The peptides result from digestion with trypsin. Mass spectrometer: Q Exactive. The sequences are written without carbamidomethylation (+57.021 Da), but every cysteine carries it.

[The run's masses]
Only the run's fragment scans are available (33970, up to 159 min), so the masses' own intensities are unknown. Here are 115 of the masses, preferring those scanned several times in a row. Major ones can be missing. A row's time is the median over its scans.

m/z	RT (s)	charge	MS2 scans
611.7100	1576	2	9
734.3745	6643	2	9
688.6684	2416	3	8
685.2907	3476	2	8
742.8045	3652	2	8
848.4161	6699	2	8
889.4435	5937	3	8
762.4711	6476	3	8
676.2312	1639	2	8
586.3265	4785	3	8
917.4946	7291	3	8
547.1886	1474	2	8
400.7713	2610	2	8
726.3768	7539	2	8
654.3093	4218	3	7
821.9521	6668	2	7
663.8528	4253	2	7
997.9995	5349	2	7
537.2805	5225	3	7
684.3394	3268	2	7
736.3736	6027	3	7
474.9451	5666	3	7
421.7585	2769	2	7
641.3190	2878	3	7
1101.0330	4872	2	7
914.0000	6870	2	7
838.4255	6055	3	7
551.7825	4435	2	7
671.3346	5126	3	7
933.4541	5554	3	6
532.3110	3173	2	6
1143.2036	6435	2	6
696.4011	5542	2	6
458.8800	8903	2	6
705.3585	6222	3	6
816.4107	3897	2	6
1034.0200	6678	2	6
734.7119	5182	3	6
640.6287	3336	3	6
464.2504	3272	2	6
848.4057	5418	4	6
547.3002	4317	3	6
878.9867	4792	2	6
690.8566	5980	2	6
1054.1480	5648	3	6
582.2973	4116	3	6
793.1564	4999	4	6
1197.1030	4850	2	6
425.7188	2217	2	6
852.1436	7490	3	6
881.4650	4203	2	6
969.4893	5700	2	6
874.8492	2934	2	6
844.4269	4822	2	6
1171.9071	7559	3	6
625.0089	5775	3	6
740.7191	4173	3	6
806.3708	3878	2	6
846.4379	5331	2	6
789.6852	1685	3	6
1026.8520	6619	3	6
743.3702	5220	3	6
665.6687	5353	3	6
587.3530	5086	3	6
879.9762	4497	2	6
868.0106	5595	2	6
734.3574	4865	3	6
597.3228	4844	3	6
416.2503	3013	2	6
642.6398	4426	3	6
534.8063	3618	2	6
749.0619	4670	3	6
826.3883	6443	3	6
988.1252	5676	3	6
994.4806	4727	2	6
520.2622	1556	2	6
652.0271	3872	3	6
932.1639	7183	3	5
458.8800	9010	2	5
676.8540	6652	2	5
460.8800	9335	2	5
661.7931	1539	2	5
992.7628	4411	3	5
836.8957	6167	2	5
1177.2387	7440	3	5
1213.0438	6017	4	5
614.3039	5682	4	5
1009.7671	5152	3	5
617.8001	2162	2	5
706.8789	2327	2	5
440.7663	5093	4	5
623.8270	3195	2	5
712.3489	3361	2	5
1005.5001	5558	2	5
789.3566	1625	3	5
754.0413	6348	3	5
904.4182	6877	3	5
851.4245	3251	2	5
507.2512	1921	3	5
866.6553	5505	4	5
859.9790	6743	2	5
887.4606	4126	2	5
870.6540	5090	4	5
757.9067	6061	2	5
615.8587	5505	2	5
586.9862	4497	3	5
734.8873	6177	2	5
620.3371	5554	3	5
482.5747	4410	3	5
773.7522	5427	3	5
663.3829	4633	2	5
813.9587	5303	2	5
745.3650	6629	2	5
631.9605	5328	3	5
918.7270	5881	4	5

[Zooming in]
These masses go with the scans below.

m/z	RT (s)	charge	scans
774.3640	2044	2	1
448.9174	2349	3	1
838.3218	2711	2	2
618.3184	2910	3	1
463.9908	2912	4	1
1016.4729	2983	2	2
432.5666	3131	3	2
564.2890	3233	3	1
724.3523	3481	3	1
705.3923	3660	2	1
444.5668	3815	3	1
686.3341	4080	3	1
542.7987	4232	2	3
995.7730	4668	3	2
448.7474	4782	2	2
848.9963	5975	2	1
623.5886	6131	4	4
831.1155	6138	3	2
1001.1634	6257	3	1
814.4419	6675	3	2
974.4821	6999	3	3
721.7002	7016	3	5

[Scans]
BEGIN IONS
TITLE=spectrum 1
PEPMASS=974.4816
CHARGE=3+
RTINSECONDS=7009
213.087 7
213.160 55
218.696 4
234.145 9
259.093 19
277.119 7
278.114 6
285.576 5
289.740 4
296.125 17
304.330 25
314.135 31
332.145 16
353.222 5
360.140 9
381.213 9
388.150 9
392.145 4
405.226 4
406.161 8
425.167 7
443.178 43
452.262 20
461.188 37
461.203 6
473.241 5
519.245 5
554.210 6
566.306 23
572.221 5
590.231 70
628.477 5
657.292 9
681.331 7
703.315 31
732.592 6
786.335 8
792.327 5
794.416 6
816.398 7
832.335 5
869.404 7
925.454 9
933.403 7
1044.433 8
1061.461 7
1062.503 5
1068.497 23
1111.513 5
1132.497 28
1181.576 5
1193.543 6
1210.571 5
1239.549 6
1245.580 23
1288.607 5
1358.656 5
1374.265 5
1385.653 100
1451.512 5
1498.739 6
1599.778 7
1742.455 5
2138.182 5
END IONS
Labelled peaks: y4 (452.262); y5 (566.306); y6 (681.331); y7 (794.416); y8 (925.454); y11 (1288.607); y12 (1385.653); y13 (1498.739); y14 (1599.778); b2 (213.160); b9 (1062.503); y9-NH3(2+) (519.245); int EFE-H2O (388.150); int DEF (392.145); int EFE (406.161); int PAYE (461.203)
Rank 1: LVLSDEFEEFLTIPAYEMLDNPHAK
Confidence: highly likely

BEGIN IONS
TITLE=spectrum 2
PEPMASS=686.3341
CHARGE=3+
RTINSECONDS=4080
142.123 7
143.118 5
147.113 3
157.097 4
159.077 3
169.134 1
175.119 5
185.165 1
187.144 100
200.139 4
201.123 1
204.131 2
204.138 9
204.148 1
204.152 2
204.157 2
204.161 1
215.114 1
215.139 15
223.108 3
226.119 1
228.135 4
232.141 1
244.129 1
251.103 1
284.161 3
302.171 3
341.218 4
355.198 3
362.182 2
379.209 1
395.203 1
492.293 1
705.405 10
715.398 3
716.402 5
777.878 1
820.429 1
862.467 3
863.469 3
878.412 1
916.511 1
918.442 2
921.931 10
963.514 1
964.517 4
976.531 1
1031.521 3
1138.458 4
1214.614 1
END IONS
Labelled peaks: y1 (175.119); y2 (232.141); y3 (379.209); y4 (492.293); y7 (705.405); y8 (820.429); y9 (976.531); y16(2+) (878.412); y17(2+) (921.931); b2 (215.139); b3 (302.171); y2-NH3 (215.114); y3-NH3 (362.182); b3-H2O (284.161); b4-H2O (355.198); a2 (187.144); int SA (159.077); int IS (201.123)
Rank 1: TISAMANYNDRDGGVLFGR
Confidence: almost certain
Likely interfering peptide: GVSYTFGPDIVSK (2+, m/z 685.35): y1 (147.113); b2 (157.097); b3 (244.129); y7 (715.398); y8 (862.467); y9 (963.514)

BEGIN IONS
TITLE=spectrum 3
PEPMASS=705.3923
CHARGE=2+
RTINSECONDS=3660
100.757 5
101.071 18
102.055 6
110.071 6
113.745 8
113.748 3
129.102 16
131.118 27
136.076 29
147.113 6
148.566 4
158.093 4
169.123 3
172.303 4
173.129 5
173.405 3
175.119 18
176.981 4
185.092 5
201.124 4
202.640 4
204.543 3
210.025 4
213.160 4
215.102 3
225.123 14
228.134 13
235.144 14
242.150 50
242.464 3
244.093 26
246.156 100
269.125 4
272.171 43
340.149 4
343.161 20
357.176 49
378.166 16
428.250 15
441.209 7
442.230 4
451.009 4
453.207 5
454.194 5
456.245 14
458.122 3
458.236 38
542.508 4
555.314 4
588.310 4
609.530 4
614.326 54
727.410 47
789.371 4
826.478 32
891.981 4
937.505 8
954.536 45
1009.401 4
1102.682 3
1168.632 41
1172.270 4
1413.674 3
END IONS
Labelled peaks: y1 (175.119); y2 (246.156); y4 (458.236); y6 (614.326); y7 (727.410); y8 (826.478); y9 (954.536); y11 (1168.632); b2 (242.150); b3 (357.176); b4 (456.245); y1-NH3 (158.093); y4-NH3 (441.209); y9-NH3 (937.505); b2-NH3 (225.123); b3-NH3 (340.149); a4 (428.250); int VI (213.160); int DV (215.102); int VQ (228.134); int QD (244.093); int QDV (343.161); int DVQV (442.230); Q immonium (101.071)
Rank 1: IQDVQVIGVPDAR
Confidence: almost certain

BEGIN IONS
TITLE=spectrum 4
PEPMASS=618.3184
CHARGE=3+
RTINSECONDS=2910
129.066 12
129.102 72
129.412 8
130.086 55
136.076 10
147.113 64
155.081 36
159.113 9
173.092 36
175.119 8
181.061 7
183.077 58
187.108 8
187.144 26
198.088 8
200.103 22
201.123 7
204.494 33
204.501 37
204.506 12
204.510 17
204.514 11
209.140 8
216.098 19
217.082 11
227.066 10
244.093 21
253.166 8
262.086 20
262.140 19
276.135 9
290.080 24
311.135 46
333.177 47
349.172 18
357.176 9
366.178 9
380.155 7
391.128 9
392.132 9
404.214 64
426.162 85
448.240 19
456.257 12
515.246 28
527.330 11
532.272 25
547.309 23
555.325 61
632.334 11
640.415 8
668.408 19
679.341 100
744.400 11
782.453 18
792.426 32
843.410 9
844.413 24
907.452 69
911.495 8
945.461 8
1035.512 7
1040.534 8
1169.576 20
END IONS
Labelled peaks: y1 (147.113); y2 (262.140); y3 (349.172); y4 (448.240); y5 (547.309); b4 (456.257); b5 (555.325); b6 (668.408); b7 (782.453); b8 (911.495); b9 (1040.534); b10 (1169.576); y1-H2O (129.102); y1-NH3 (130.086); b2-NH3 (253.166); a5 (527.330); a6 (640.415); int LNE (357.176); int EHV (366.178)
Rank 1: IRDAVLNEEEHVVSDK
Confidence: almost certain

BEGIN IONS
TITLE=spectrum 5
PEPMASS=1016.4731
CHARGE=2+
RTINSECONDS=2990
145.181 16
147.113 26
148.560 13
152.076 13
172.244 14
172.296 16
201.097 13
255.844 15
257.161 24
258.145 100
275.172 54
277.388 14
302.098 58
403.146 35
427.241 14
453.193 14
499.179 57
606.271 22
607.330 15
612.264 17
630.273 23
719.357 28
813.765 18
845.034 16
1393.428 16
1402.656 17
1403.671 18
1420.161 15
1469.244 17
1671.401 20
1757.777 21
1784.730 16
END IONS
Labelled peaks: y1 (147.113); y2 (275.172); y5 (606.271); y6 (719.357); b3 (302.098); b4 (403.146); b6 (630.273); b16 (1757.777); y2-H2O (257.161); y2-NH3 (258.145); b5-H2O (499.179); b6-H2O (612.264)
Rank 1: (+42.01)-SDGTNLEEKPAELSEDQK
Confidence: highly likely

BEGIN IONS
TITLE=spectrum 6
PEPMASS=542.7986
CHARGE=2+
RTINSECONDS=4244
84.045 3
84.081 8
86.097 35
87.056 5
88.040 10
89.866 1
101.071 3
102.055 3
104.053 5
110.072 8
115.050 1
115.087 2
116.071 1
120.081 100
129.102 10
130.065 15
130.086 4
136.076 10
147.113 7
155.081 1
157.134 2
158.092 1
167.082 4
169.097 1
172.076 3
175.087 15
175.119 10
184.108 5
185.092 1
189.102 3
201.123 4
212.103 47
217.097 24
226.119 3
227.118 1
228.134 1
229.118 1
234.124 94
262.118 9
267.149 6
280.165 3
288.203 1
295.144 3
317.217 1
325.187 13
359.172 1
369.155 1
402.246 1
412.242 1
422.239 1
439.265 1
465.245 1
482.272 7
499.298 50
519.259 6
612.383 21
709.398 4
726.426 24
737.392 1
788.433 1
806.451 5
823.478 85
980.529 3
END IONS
Labelled peaks: y1 (175.119); y2 (288.203); y3 (402.246); y4 (499.298); y5 (612.383); y6 (726.426); y7 (823.478); y7(2+) (412.242); b2 (262.118); b3 (359.172); y1-NH3 (158.092); y4-NH3 (482.272); y6-NH3 (709.398); y7-NH3 (806.451); a1 (87.056); a2 (234.124); int PN-CO (184.108); int PN (212.103); int NL (228.134); int PNL (325.187); int PNLP (422.239); L/I immonium (86.097); F immonium (120.081)
Rank 1: NFPNLPNLR
Confidence: almost certain

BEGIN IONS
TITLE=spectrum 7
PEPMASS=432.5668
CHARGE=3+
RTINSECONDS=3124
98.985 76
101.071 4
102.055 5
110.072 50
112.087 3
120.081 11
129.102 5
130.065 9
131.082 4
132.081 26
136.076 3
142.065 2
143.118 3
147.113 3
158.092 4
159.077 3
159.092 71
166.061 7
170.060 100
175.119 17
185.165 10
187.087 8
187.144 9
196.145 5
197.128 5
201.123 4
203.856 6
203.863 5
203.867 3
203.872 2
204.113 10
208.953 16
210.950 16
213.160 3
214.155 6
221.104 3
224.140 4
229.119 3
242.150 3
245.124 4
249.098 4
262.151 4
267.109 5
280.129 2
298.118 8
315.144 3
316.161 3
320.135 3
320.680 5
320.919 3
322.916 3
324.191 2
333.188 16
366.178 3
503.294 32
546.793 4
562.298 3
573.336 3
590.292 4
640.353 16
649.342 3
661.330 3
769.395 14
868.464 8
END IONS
Labelled peaks: y1 (175.119); y2 (262.151); y3 (333.188); y5 (503.294); y6 (640.353); y6(2+) (320.680); y7 (769.395); y8 (868.464); b2 (315.144); y1-NH3 (158.092); y2-NH3 (245.124); y3-NH3 (316.161); y10-NH3(2+) (546.793); b2-NH3 (298.118); int AVA (242.150); int VEH (366.178); Q immonium (101.071); E immonium (102.055); H immonium (110.072); R-NH3 immonium (112.087); W immonium (159.092)
Rank 1: WQLVEHAVASR
Confidence: almost certain

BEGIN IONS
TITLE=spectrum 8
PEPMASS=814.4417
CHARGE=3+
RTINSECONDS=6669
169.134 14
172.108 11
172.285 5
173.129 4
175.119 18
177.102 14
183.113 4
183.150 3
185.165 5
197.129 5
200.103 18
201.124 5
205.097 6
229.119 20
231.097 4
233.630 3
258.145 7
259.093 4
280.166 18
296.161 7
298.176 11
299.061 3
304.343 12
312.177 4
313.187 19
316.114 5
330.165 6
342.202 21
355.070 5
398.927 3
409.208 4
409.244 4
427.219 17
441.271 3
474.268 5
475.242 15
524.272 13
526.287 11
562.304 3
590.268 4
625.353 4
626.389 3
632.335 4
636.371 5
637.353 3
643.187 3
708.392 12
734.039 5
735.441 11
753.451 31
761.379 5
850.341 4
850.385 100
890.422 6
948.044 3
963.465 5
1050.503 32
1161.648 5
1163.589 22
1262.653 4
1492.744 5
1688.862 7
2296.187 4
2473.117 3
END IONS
Labelled peaks: y1 (175.119); y2 (312.177); y3 (475.242); y4 (590.268); y6 (850.385); y7 (963.465); y8 (1050.503); y9 (1163.589); y10 (1262.653); y12 (1492.744); y14 (1688.862); b2 (200.103); b3 (313.187); b7 (753.451); b3-NH3 (296.161); b4-NH3 (409.244); b5-NH3 (524.272); b6-H2O (636.371); b6-NH3 (637.353); b7-H2O (735.441); b11-H2O (1161.648); a2 (172.108); int VP-CO (169.134); int VT-CO (173.129); int VT-H2O (183.113); int VP (197.129); int VT (201.124); int LD (229.119); int TE (231.097); int PVT-H2O (280.166); int PVT (298.176); int VTE (330.165); int LLD (342.202); int PVTE (427.219); int LDLV (441.271); int PVTEV (526.287)
Rank 1: QALLDLVPVTEVLSIPYDYHR
Confidence: almost certain

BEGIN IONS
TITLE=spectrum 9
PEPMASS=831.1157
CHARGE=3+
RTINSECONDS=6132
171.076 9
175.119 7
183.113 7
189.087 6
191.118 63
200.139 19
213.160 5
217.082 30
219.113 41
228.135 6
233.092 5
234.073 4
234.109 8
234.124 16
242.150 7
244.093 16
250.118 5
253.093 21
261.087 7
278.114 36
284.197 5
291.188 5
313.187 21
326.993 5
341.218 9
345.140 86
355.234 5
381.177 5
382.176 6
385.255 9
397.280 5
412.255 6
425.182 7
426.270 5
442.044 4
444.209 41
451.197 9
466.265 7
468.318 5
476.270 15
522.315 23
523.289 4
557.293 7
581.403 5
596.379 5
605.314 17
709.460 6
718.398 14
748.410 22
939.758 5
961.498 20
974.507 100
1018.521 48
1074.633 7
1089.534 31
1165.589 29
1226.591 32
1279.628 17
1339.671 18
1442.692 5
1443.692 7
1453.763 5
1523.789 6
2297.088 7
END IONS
Labelled peaks: y1 (175.119); y3 (385.255); y4 (522.315); y6 (748.410); y8 (974.507); y9 (1089.534); y10 (1226.591); y11 (1339.671); y13 (1523.789); b2 (217.082); b3 (345.140); b4 (444.209); b5 (557.293); a2 (189.087); int QV-CO (200.139); int VI (213.160); int QV (228.135); int IQ (242.150); int DQ (244.093); int HD (253.093); int ALV (284.197); int IQA (313.187); int QVI (341.218); int ALVA (355.234); int LVAL (397.280); int VIQA (412.255); int IQAL (426.270)
Rank 1: TDQVIQALVALIHDPEPEHPLR
Confidence: almost certain
Likely interfering peptide: AFYNFGGWLEDTIK (2+, m/z 830.90): b2 (219.113); b3 (382.176); y4 (476.270); y5 (605.314); y6 (718.398); y8 (961.498); y9 (1018.521); y10 (1165.589); y11 (1279.628); y12 (1442.692)

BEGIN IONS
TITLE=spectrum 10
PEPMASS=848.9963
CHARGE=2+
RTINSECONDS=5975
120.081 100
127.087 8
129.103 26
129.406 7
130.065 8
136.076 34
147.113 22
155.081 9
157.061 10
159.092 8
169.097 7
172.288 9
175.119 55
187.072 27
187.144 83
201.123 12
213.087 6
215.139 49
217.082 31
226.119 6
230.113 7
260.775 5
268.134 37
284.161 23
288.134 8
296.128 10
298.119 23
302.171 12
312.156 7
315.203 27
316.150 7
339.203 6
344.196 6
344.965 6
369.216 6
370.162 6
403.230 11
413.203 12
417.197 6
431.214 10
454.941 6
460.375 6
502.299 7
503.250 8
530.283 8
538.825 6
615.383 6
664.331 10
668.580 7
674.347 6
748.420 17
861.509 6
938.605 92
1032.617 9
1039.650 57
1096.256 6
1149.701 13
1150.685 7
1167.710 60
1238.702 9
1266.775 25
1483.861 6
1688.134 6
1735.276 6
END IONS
Labelled peaks: y1 (175.119); y3 (403.230); y4 (502.299); y5 (615.383); y8 (938.605); y9 (1039.650); y10 (1167.710); y11 (1266.775); b2 (215.139); b3 (302.171); b4 (431.214); b5 (530.283); y10-H2O (1149.701); y10-NH3 (1150.685); b3-H2O (284.161); b4-H2O (413.203); a2 (187.144); int LS (201.123); int SE (217.082); int QT (230.113); int SEV (316.150)
Rank 1: TLSEVQTPILLVLDR
Confidence: almost certain

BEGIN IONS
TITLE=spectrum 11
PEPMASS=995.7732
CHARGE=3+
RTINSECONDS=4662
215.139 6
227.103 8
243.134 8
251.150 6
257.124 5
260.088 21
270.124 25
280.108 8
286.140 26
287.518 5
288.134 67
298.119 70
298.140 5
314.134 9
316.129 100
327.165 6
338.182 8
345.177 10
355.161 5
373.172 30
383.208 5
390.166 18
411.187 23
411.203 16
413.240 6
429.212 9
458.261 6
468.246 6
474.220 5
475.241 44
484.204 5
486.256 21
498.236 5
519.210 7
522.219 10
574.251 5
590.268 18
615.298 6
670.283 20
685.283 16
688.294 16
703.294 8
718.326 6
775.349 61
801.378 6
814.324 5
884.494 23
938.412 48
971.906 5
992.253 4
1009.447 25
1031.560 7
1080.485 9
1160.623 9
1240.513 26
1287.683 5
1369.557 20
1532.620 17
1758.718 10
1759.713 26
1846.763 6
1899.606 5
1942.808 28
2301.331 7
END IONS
Labelled peaks: y2 (338.182); y3 (475.241); y4 (590.268); y5 (718.326); y6 (775.349); y7 (938.412); y8 (1009.447); y9 (1080.485); y10 (1240.513); y11 (1369.557); y11(2+) (685.283); y12 (1532.620); y14 (1758.718); y16 (1942.808); y16(2+) (971.906); b2 (316.129); b3 (429.212); b6 (688.294); b7 (801.378); b2-H2O (298.119); b3-H2O (411.203); b4-H2O (498.236); b6-H2O (670.283); a2 (288.134); int IE-CO (215.139); int EP (227.103); int IE (243.134); int SDG (260.088); int DGL (286.140); int EPS (314.134); int ISDG (373.172); int PEY (390.166); int EPSP (411.187); int GLIE (413.240); int PEYE (519.210); int PSPEY (574.251); int PSPEYE (703.294)
Rank 1: EWISDGLIEPSPEYECAAYGQDHYR
Confidence: almost certain

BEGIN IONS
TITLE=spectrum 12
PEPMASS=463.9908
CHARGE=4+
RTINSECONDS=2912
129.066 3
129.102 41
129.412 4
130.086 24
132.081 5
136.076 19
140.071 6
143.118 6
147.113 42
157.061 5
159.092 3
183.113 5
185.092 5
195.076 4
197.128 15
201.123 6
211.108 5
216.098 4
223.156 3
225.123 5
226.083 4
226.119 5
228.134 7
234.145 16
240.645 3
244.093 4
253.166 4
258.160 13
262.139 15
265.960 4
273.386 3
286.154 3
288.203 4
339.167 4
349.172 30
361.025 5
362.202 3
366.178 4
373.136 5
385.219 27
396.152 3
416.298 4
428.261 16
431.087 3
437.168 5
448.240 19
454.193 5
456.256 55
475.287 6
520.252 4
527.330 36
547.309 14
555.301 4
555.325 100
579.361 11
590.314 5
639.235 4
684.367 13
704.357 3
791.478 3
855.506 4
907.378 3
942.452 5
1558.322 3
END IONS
Same neutral mass as scan 4, in a different charge state and at about the same time. Recurring here: scan 4's b4, b5, y1, y2, y3, y4 and y5.
Labelled peaks: y1 (147.113); y2 (262.139); y3 (349.172); y4 (448.240); y5 (547.309); y6 (684.367); y8 (942.452); b3 (385.219); b4 (456.256); b5 (555.325); y1-H2O (129.102); y1-NH3 (130.086); b2-NH3 (253.166); a4 (428.261); a5 (527.330); int NE-CO (216.098); int NE-H2O (226.083); int LN (228.134); int NE (244.093); int EHV (366.178); int NEE (373.136); int EEH (396.152)
Rank 1: IRDAVLNEEEHVVSDK
Confidence: almost certain

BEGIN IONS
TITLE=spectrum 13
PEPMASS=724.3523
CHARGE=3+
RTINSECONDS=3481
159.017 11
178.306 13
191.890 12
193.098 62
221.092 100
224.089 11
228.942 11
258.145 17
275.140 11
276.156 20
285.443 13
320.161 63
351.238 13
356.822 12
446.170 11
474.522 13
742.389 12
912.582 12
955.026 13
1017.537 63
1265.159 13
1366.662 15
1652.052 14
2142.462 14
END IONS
Labelled peaks: y2 (276.156); y8 (1017.537); y11 (1366.662); b2 (221.092); b3 (320.161); y2-H2O (258.145); a2 (193.098); int PYLRPD (742.389)
Rank 1: GYVVQGSNGEYPYLRPDEK
Confidence: highly likely

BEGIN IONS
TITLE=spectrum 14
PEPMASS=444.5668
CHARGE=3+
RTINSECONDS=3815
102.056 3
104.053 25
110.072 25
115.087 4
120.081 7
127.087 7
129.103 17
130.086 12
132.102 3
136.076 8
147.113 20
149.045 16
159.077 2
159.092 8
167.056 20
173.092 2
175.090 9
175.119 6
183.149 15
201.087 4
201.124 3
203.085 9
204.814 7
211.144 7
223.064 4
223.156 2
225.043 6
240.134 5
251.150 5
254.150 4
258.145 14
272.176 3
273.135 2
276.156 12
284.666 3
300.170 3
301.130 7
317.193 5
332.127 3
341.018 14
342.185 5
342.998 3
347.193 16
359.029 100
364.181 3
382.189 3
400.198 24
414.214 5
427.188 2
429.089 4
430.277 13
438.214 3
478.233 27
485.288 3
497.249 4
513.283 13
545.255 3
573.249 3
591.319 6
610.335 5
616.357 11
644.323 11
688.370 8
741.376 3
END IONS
Labelled peaks: y1 (147.113); y2 (276.156); y3 (347.193); y4 (478.233); y5 (591.319); y6 (688.370); b3 (400.198); b4 (513.283); b5 (644.323); b6 (741.376); y1-H2O (129.103); y1-NH3 (130.086); y2-H2O (258.145); b3-H2O (382.189); a4 (485.288); int MAE (332.127); int LMP (342.185); int YHL (414.214); int YHLM (545.255); E immonium (102.056); M immonium (104.053); H immonium (110.072); Y immonium (136.076)
Rank 1: VYHLMPIMAEK
Confidence: almost certain

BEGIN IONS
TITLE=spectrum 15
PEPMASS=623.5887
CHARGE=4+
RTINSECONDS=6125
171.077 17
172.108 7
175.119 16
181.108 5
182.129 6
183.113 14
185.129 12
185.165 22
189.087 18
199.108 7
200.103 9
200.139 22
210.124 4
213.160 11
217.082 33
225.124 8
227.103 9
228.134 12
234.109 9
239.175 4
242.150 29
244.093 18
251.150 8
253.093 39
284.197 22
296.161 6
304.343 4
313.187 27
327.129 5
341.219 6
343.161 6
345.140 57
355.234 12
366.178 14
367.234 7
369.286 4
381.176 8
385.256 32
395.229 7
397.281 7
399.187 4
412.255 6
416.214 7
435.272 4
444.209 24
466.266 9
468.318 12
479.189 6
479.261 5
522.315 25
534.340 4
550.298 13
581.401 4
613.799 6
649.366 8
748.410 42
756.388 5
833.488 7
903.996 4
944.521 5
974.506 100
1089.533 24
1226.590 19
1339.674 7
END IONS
Same neutral mass as scan 9, in a different charge state and at about the same time. The peaks in common include that scan's y1, y3, y4, y6, y8, y9, y10 and y11.
Labelled peaks: y1 (175.119); y3 (385.256); y4 (522.315); y6 (748.410); y8 (974.506); y9 (1089.533); y10 (1226.590); y10(2+) (613.799); y11 (1339.674); y16(2+) (903.996); b2 (217.082); b3 (345.140); b4 (444.209); b7 (756.388); b3-H2O (327.129); a2 (189.087); a4 (416.214); int QA-CO (172.108); int AL (185.129); int VI-CO (185.165); int PE-CO (199.108); int QA (200.103); int QV-CO (200.139); int VI (213.160); int PE (227.103); int QV (228.134); int IQ (242.150); int DQ (244.093); int IH (251.150); int HD (253.093); int ALV (284.197); int IQA (313.187); int QVI (341.219); int DQV (343.161); int ALVA (355.234); int IHD (366.178); int LVAL (397.281); int VIQA (412.255); int ALIH (435.272); int HDPE (479.189); int LIHD (479.261)
Rank 1: TDQVIQALVALIHDPEPEHPLR
Confidence: almost certain

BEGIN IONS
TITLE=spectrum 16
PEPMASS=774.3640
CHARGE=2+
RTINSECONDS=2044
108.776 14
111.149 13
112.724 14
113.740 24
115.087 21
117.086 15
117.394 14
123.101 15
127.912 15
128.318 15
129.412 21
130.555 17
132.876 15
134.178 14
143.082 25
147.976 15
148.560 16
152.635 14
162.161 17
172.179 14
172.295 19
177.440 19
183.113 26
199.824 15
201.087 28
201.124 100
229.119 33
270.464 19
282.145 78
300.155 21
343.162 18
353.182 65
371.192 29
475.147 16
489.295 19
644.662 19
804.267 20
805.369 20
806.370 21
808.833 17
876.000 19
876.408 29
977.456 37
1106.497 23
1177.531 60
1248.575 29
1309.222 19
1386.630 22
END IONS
Labelled peaks: y7 (805.369); y8 (876.408); y9 (977.456); y10 (1106.497); y11 (1177.531); y12 (1248.575); b2 (229.119); b3 (300.155); b4 (371.192); b3-H2O (282.145); b4-H2O (353.182); a2 (201.124); int AA-CO (115.087); int AA (143.082); int AE (201.087); int AAAE (343.162)
Rank 1: EVAAAETAQQN(+0.98)ASEK
Confidence: about even
Could also be: EVAAAETAQ(+0.98)QNASEK [less likely]; EVAAAETAQQ(+0.98)NASEK [less likely]

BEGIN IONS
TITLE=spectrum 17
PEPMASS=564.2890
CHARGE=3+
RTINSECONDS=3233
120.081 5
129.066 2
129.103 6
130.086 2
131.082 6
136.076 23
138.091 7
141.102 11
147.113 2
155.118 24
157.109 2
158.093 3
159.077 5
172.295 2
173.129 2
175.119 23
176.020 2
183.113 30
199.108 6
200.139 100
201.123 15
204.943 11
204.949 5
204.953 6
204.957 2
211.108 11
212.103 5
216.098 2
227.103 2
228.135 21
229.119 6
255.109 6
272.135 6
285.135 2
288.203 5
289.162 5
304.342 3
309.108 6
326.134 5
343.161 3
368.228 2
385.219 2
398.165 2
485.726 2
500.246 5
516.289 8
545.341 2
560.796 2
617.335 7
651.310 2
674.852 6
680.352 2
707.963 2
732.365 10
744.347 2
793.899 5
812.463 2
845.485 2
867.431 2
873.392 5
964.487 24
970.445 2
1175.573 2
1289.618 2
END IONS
Labelled peaks: y1 (175.119); y2 (289.162); y4 (516.289); y5 (617.335); y7 (867.431); y8 (964.487); y9(2+) (560.796); y11(2+) (674.852); y12(2+) (732.365); b2 (228.135); b3 (343.161); b10 (1175.573); b11 (1289.618); y1-H2O (157.109); y1-NH3 (158.093); y2-NH3 (272.135); y3-NH3 (385.219); b2-NH3 (211.108); b3-NH3 (326.134); a2 (200.139); int LD-CO (201.123); int TN (216.098); int LD (229.119); int DIDR (500.246); Y immonium (136.076)
Rank 1: NLDIDRPSYTNLNR
Confidence: almost certain

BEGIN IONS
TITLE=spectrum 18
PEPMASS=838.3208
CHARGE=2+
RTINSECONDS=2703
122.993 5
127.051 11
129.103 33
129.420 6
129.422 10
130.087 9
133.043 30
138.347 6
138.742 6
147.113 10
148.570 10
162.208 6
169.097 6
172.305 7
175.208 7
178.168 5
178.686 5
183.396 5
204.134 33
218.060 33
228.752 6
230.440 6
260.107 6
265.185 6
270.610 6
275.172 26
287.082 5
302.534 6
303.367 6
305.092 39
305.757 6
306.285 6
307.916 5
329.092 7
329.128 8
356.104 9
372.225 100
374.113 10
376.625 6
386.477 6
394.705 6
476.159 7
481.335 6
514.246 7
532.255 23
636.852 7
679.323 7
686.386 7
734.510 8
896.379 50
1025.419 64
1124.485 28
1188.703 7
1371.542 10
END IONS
Labelled peaks: y1 (147.113); y2 (204.134); y3 (275.172); y4 (372.225); y5 (532.255); y6 (679.323); y8 (896.379); y9 (1025.419); y10 (1124.485); y12 (1371.542); b2 (218.060); b3 (305.092); y1-H2O (129.103); y1-NH3 (130.087); b3-H2O (287.082); b4-H2O (374.113); a1 (133.043); int PA (169.097); int CV (260.107); int CPA (329.128)
Rank 1: CGSSCVEGCFCPAGK
Confidence: almost certain

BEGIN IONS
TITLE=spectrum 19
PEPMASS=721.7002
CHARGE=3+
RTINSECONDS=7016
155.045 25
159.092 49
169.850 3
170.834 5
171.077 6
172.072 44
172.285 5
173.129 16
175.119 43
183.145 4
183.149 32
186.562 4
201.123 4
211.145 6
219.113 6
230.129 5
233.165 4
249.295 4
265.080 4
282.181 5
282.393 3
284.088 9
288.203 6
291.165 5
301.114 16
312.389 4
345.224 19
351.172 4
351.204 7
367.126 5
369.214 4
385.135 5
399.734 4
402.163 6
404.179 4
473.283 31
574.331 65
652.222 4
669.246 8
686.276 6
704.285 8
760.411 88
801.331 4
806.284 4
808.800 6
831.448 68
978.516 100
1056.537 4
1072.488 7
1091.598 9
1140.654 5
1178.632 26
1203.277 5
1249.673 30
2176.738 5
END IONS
Labelled peaks: y1 (175.119); y2 (288.203); y3 (345.224); y4 (473.283); y5 (574.331); y6 (760.411); y7 (831.448); y8 (978.516); y9 (1091.598); y10 (1178.632); y11 (1249.673); b2 (172.072); b3 (301.114); b4 (402.163); b7 (704.285); b8 (801.331); b11 (1072.488); b2-NH3 (155.045); b3-NH3 (284.088); b4-NH3 (385.135); b7-H2O (686.276); int SI-CO (173.129); int PI-CO (183.149); int SI (201.123); int PI (211.145); int FA (219.113); int PIA (282.181); int PIAS (369.214); int TSTN (404.179); W immonium (159.092)
Rank 1: GNETSTNPIASIFAWTQGLR
Confidence: almost certain

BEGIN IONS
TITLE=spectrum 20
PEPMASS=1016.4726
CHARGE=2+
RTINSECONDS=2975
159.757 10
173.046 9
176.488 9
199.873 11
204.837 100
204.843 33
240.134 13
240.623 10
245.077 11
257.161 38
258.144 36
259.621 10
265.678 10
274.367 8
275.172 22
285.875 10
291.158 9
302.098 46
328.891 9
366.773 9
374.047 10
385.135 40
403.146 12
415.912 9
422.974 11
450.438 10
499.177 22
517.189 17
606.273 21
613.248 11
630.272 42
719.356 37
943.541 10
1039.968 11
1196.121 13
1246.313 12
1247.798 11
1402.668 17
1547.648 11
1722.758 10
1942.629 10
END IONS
Same precursor as scan 5 and at about the same time. Shared peaks include scan 5's b3, b4, b6, y2, y5 and y6.
Labelled peaks: y2 (275.172); y5 (606.273); y6 (719.356); y12 (1402.668); b2 (245.077); b3 (302.098); b4 (403.146); b5 (517.189); b6 (630.272); y2-H2O (257.161); y2-NH3 (258.144); b4-H2O (385.135); b5-H2O (499.177); b6-NH3 (613.248)
Rank 1: (+42.01)-SDGTNLEEKPAELSEDQK
Confidence: highly likely

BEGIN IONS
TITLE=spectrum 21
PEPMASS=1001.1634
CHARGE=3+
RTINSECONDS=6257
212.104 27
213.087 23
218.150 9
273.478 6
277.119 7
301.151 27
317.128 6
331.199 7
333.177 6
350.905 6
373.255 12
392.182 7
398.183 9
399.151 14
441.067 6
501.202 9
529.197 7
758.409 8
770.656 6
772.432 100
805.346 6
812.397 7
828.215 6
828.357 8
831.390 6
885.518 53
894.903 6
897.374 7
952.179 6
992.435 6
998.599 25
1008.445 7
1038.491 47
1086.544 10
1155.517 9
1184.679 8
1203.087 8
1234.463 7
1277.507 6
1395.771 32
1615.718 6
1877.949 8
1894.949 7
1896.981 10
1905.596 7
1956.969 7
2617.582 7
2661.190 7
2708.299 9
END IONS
Labelled peaks: y3 (373.255); y7 (772.432); y8 (885.518); y9 (998.599); y10 (1184.679); y12 (1395.771); y17 (1894.949); b3 (301.151); b9 (1008.445); y17-NH3 (1877.949); int PN (212.104); int PN(+0.98) (213.087); int MNA (317.128); int VEY (392.182); int PNW (398.183); int PN(+0.98)GE (399.151)
Rank 1: NSVVEYMNAVPN(+0.98)GETPNWLIGNLDVVR
Confidence: highly likely

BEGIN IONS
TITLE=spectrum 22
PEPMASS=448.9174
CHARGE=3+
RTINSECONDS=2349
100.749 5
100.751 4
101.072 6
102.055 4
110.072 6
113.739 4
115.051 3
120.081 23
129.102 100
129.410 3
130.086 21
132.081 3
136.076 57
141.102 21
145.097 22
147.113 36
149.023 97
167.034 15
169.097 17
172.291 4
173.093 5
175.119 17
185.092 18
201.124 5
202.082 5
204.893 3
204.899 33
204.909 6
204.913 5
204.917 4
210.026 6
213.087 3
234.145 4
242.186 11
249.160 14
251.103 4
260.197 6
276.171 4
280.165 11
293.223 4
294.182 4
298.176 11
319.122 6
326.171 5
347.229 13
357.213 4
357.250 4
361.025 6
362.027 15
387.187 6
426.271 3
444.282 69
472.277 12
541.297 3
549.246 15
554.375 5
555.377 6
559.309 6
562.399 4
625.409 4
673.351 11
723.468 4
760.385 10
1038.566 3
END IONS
Labelled peaks: y1 (147.113); y2 (260.197); y3 (347.229); y4 (444.282); y5 (559.309); y6 (673.351); y7 (760.385); b2 (242.186); b4 (472.277); y1-H2O (129.102); y1-NH3 (130.086); y4-H2O (426.271); y5-H2O (541.297); int PSL-H2O (280.165); int PSL (298.176); E immonium (102.055)
Rank 1: LKETLSNDPSLK
Confidence: almost certain

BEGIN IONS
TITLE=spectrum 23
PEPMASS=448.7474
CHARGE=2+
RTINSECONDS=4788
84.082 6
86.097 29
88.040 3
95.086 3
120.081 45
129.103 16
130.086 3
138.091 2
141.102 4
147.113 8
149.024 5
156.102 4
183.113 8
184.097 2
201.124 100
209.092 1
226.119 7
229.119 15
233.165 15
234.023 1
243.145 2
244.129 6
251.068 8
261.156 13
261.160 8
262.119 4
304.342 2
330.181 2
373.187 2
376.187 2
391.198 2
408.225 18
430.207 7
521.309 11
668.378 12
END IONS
Labelled peaks: y1 (147.113); y2 (261.156); y3 (408.225); y4 (521.309); y5 (668.378); b2 (229.119); b3 (376.187); y1-H2O (129.103); y1-NH3 (130.086); y2-H2O (243.145); y2-NH3 (244.129); y3-NH3 (391.198); a1 (88.040); a2 (201.124); int LF-CO (233.165); int LF (261.160); int FN (262.119); K-NH3 immonium (84.082); L/I immonium (86.097); F immonium (120.081)
Rank 1: DLFLFNK
Confidence: highly likely

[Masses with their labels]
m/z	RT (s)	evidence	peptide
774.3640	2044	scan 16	EVAAAETAQQN(+0.98)ASEK (site uncertain)
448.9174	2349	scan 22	LKETLSNDPSLK
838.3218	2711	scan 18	CGSSCVEGCFCPAGK
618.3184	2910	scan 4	IRDAVLNEEEHVVSDK
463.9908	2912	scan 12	IRDAVLNEEEHVVSDK
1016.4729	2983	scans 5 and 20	(+42.01)-SDGTNLEEKPAELSEDQK
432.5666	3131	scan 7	WQLVEHAVASR
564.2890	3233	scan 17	NLDIDRPSYTNLNR
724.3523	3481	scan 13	GYVVQGSNGEYPYLRPDEK
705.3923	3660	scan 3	IQDVQVIGVPDAR
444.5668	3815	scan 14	VYHLMPIMAEK
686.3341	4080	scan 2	TISAMANYNDRDGGVLFGR
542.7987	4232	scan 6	NFPNLPNLR
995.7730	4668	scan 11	EWISDGLIEPSPEYECAAYGQDHYR
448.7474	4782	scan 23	DLFLFNK
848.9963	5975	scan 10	TLSEVQTPILLVLDR
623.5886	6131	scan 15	TDQVIQALVALIHDPEPEHPLR
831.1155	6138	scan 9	TDQVIQALVALIHDPEPEHPLR
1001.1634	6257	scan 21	NSVVEYMNAVPN(+0.98)GETPNWLIGNLDVVR
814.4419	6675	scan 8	QALLDLVPVTEVLSIPYDYHR
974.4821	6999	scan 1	LVLSDEFEEFLTIPAYEMLDNPHAK
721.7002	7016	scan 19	GNETSTNPIASIFAWTQGLR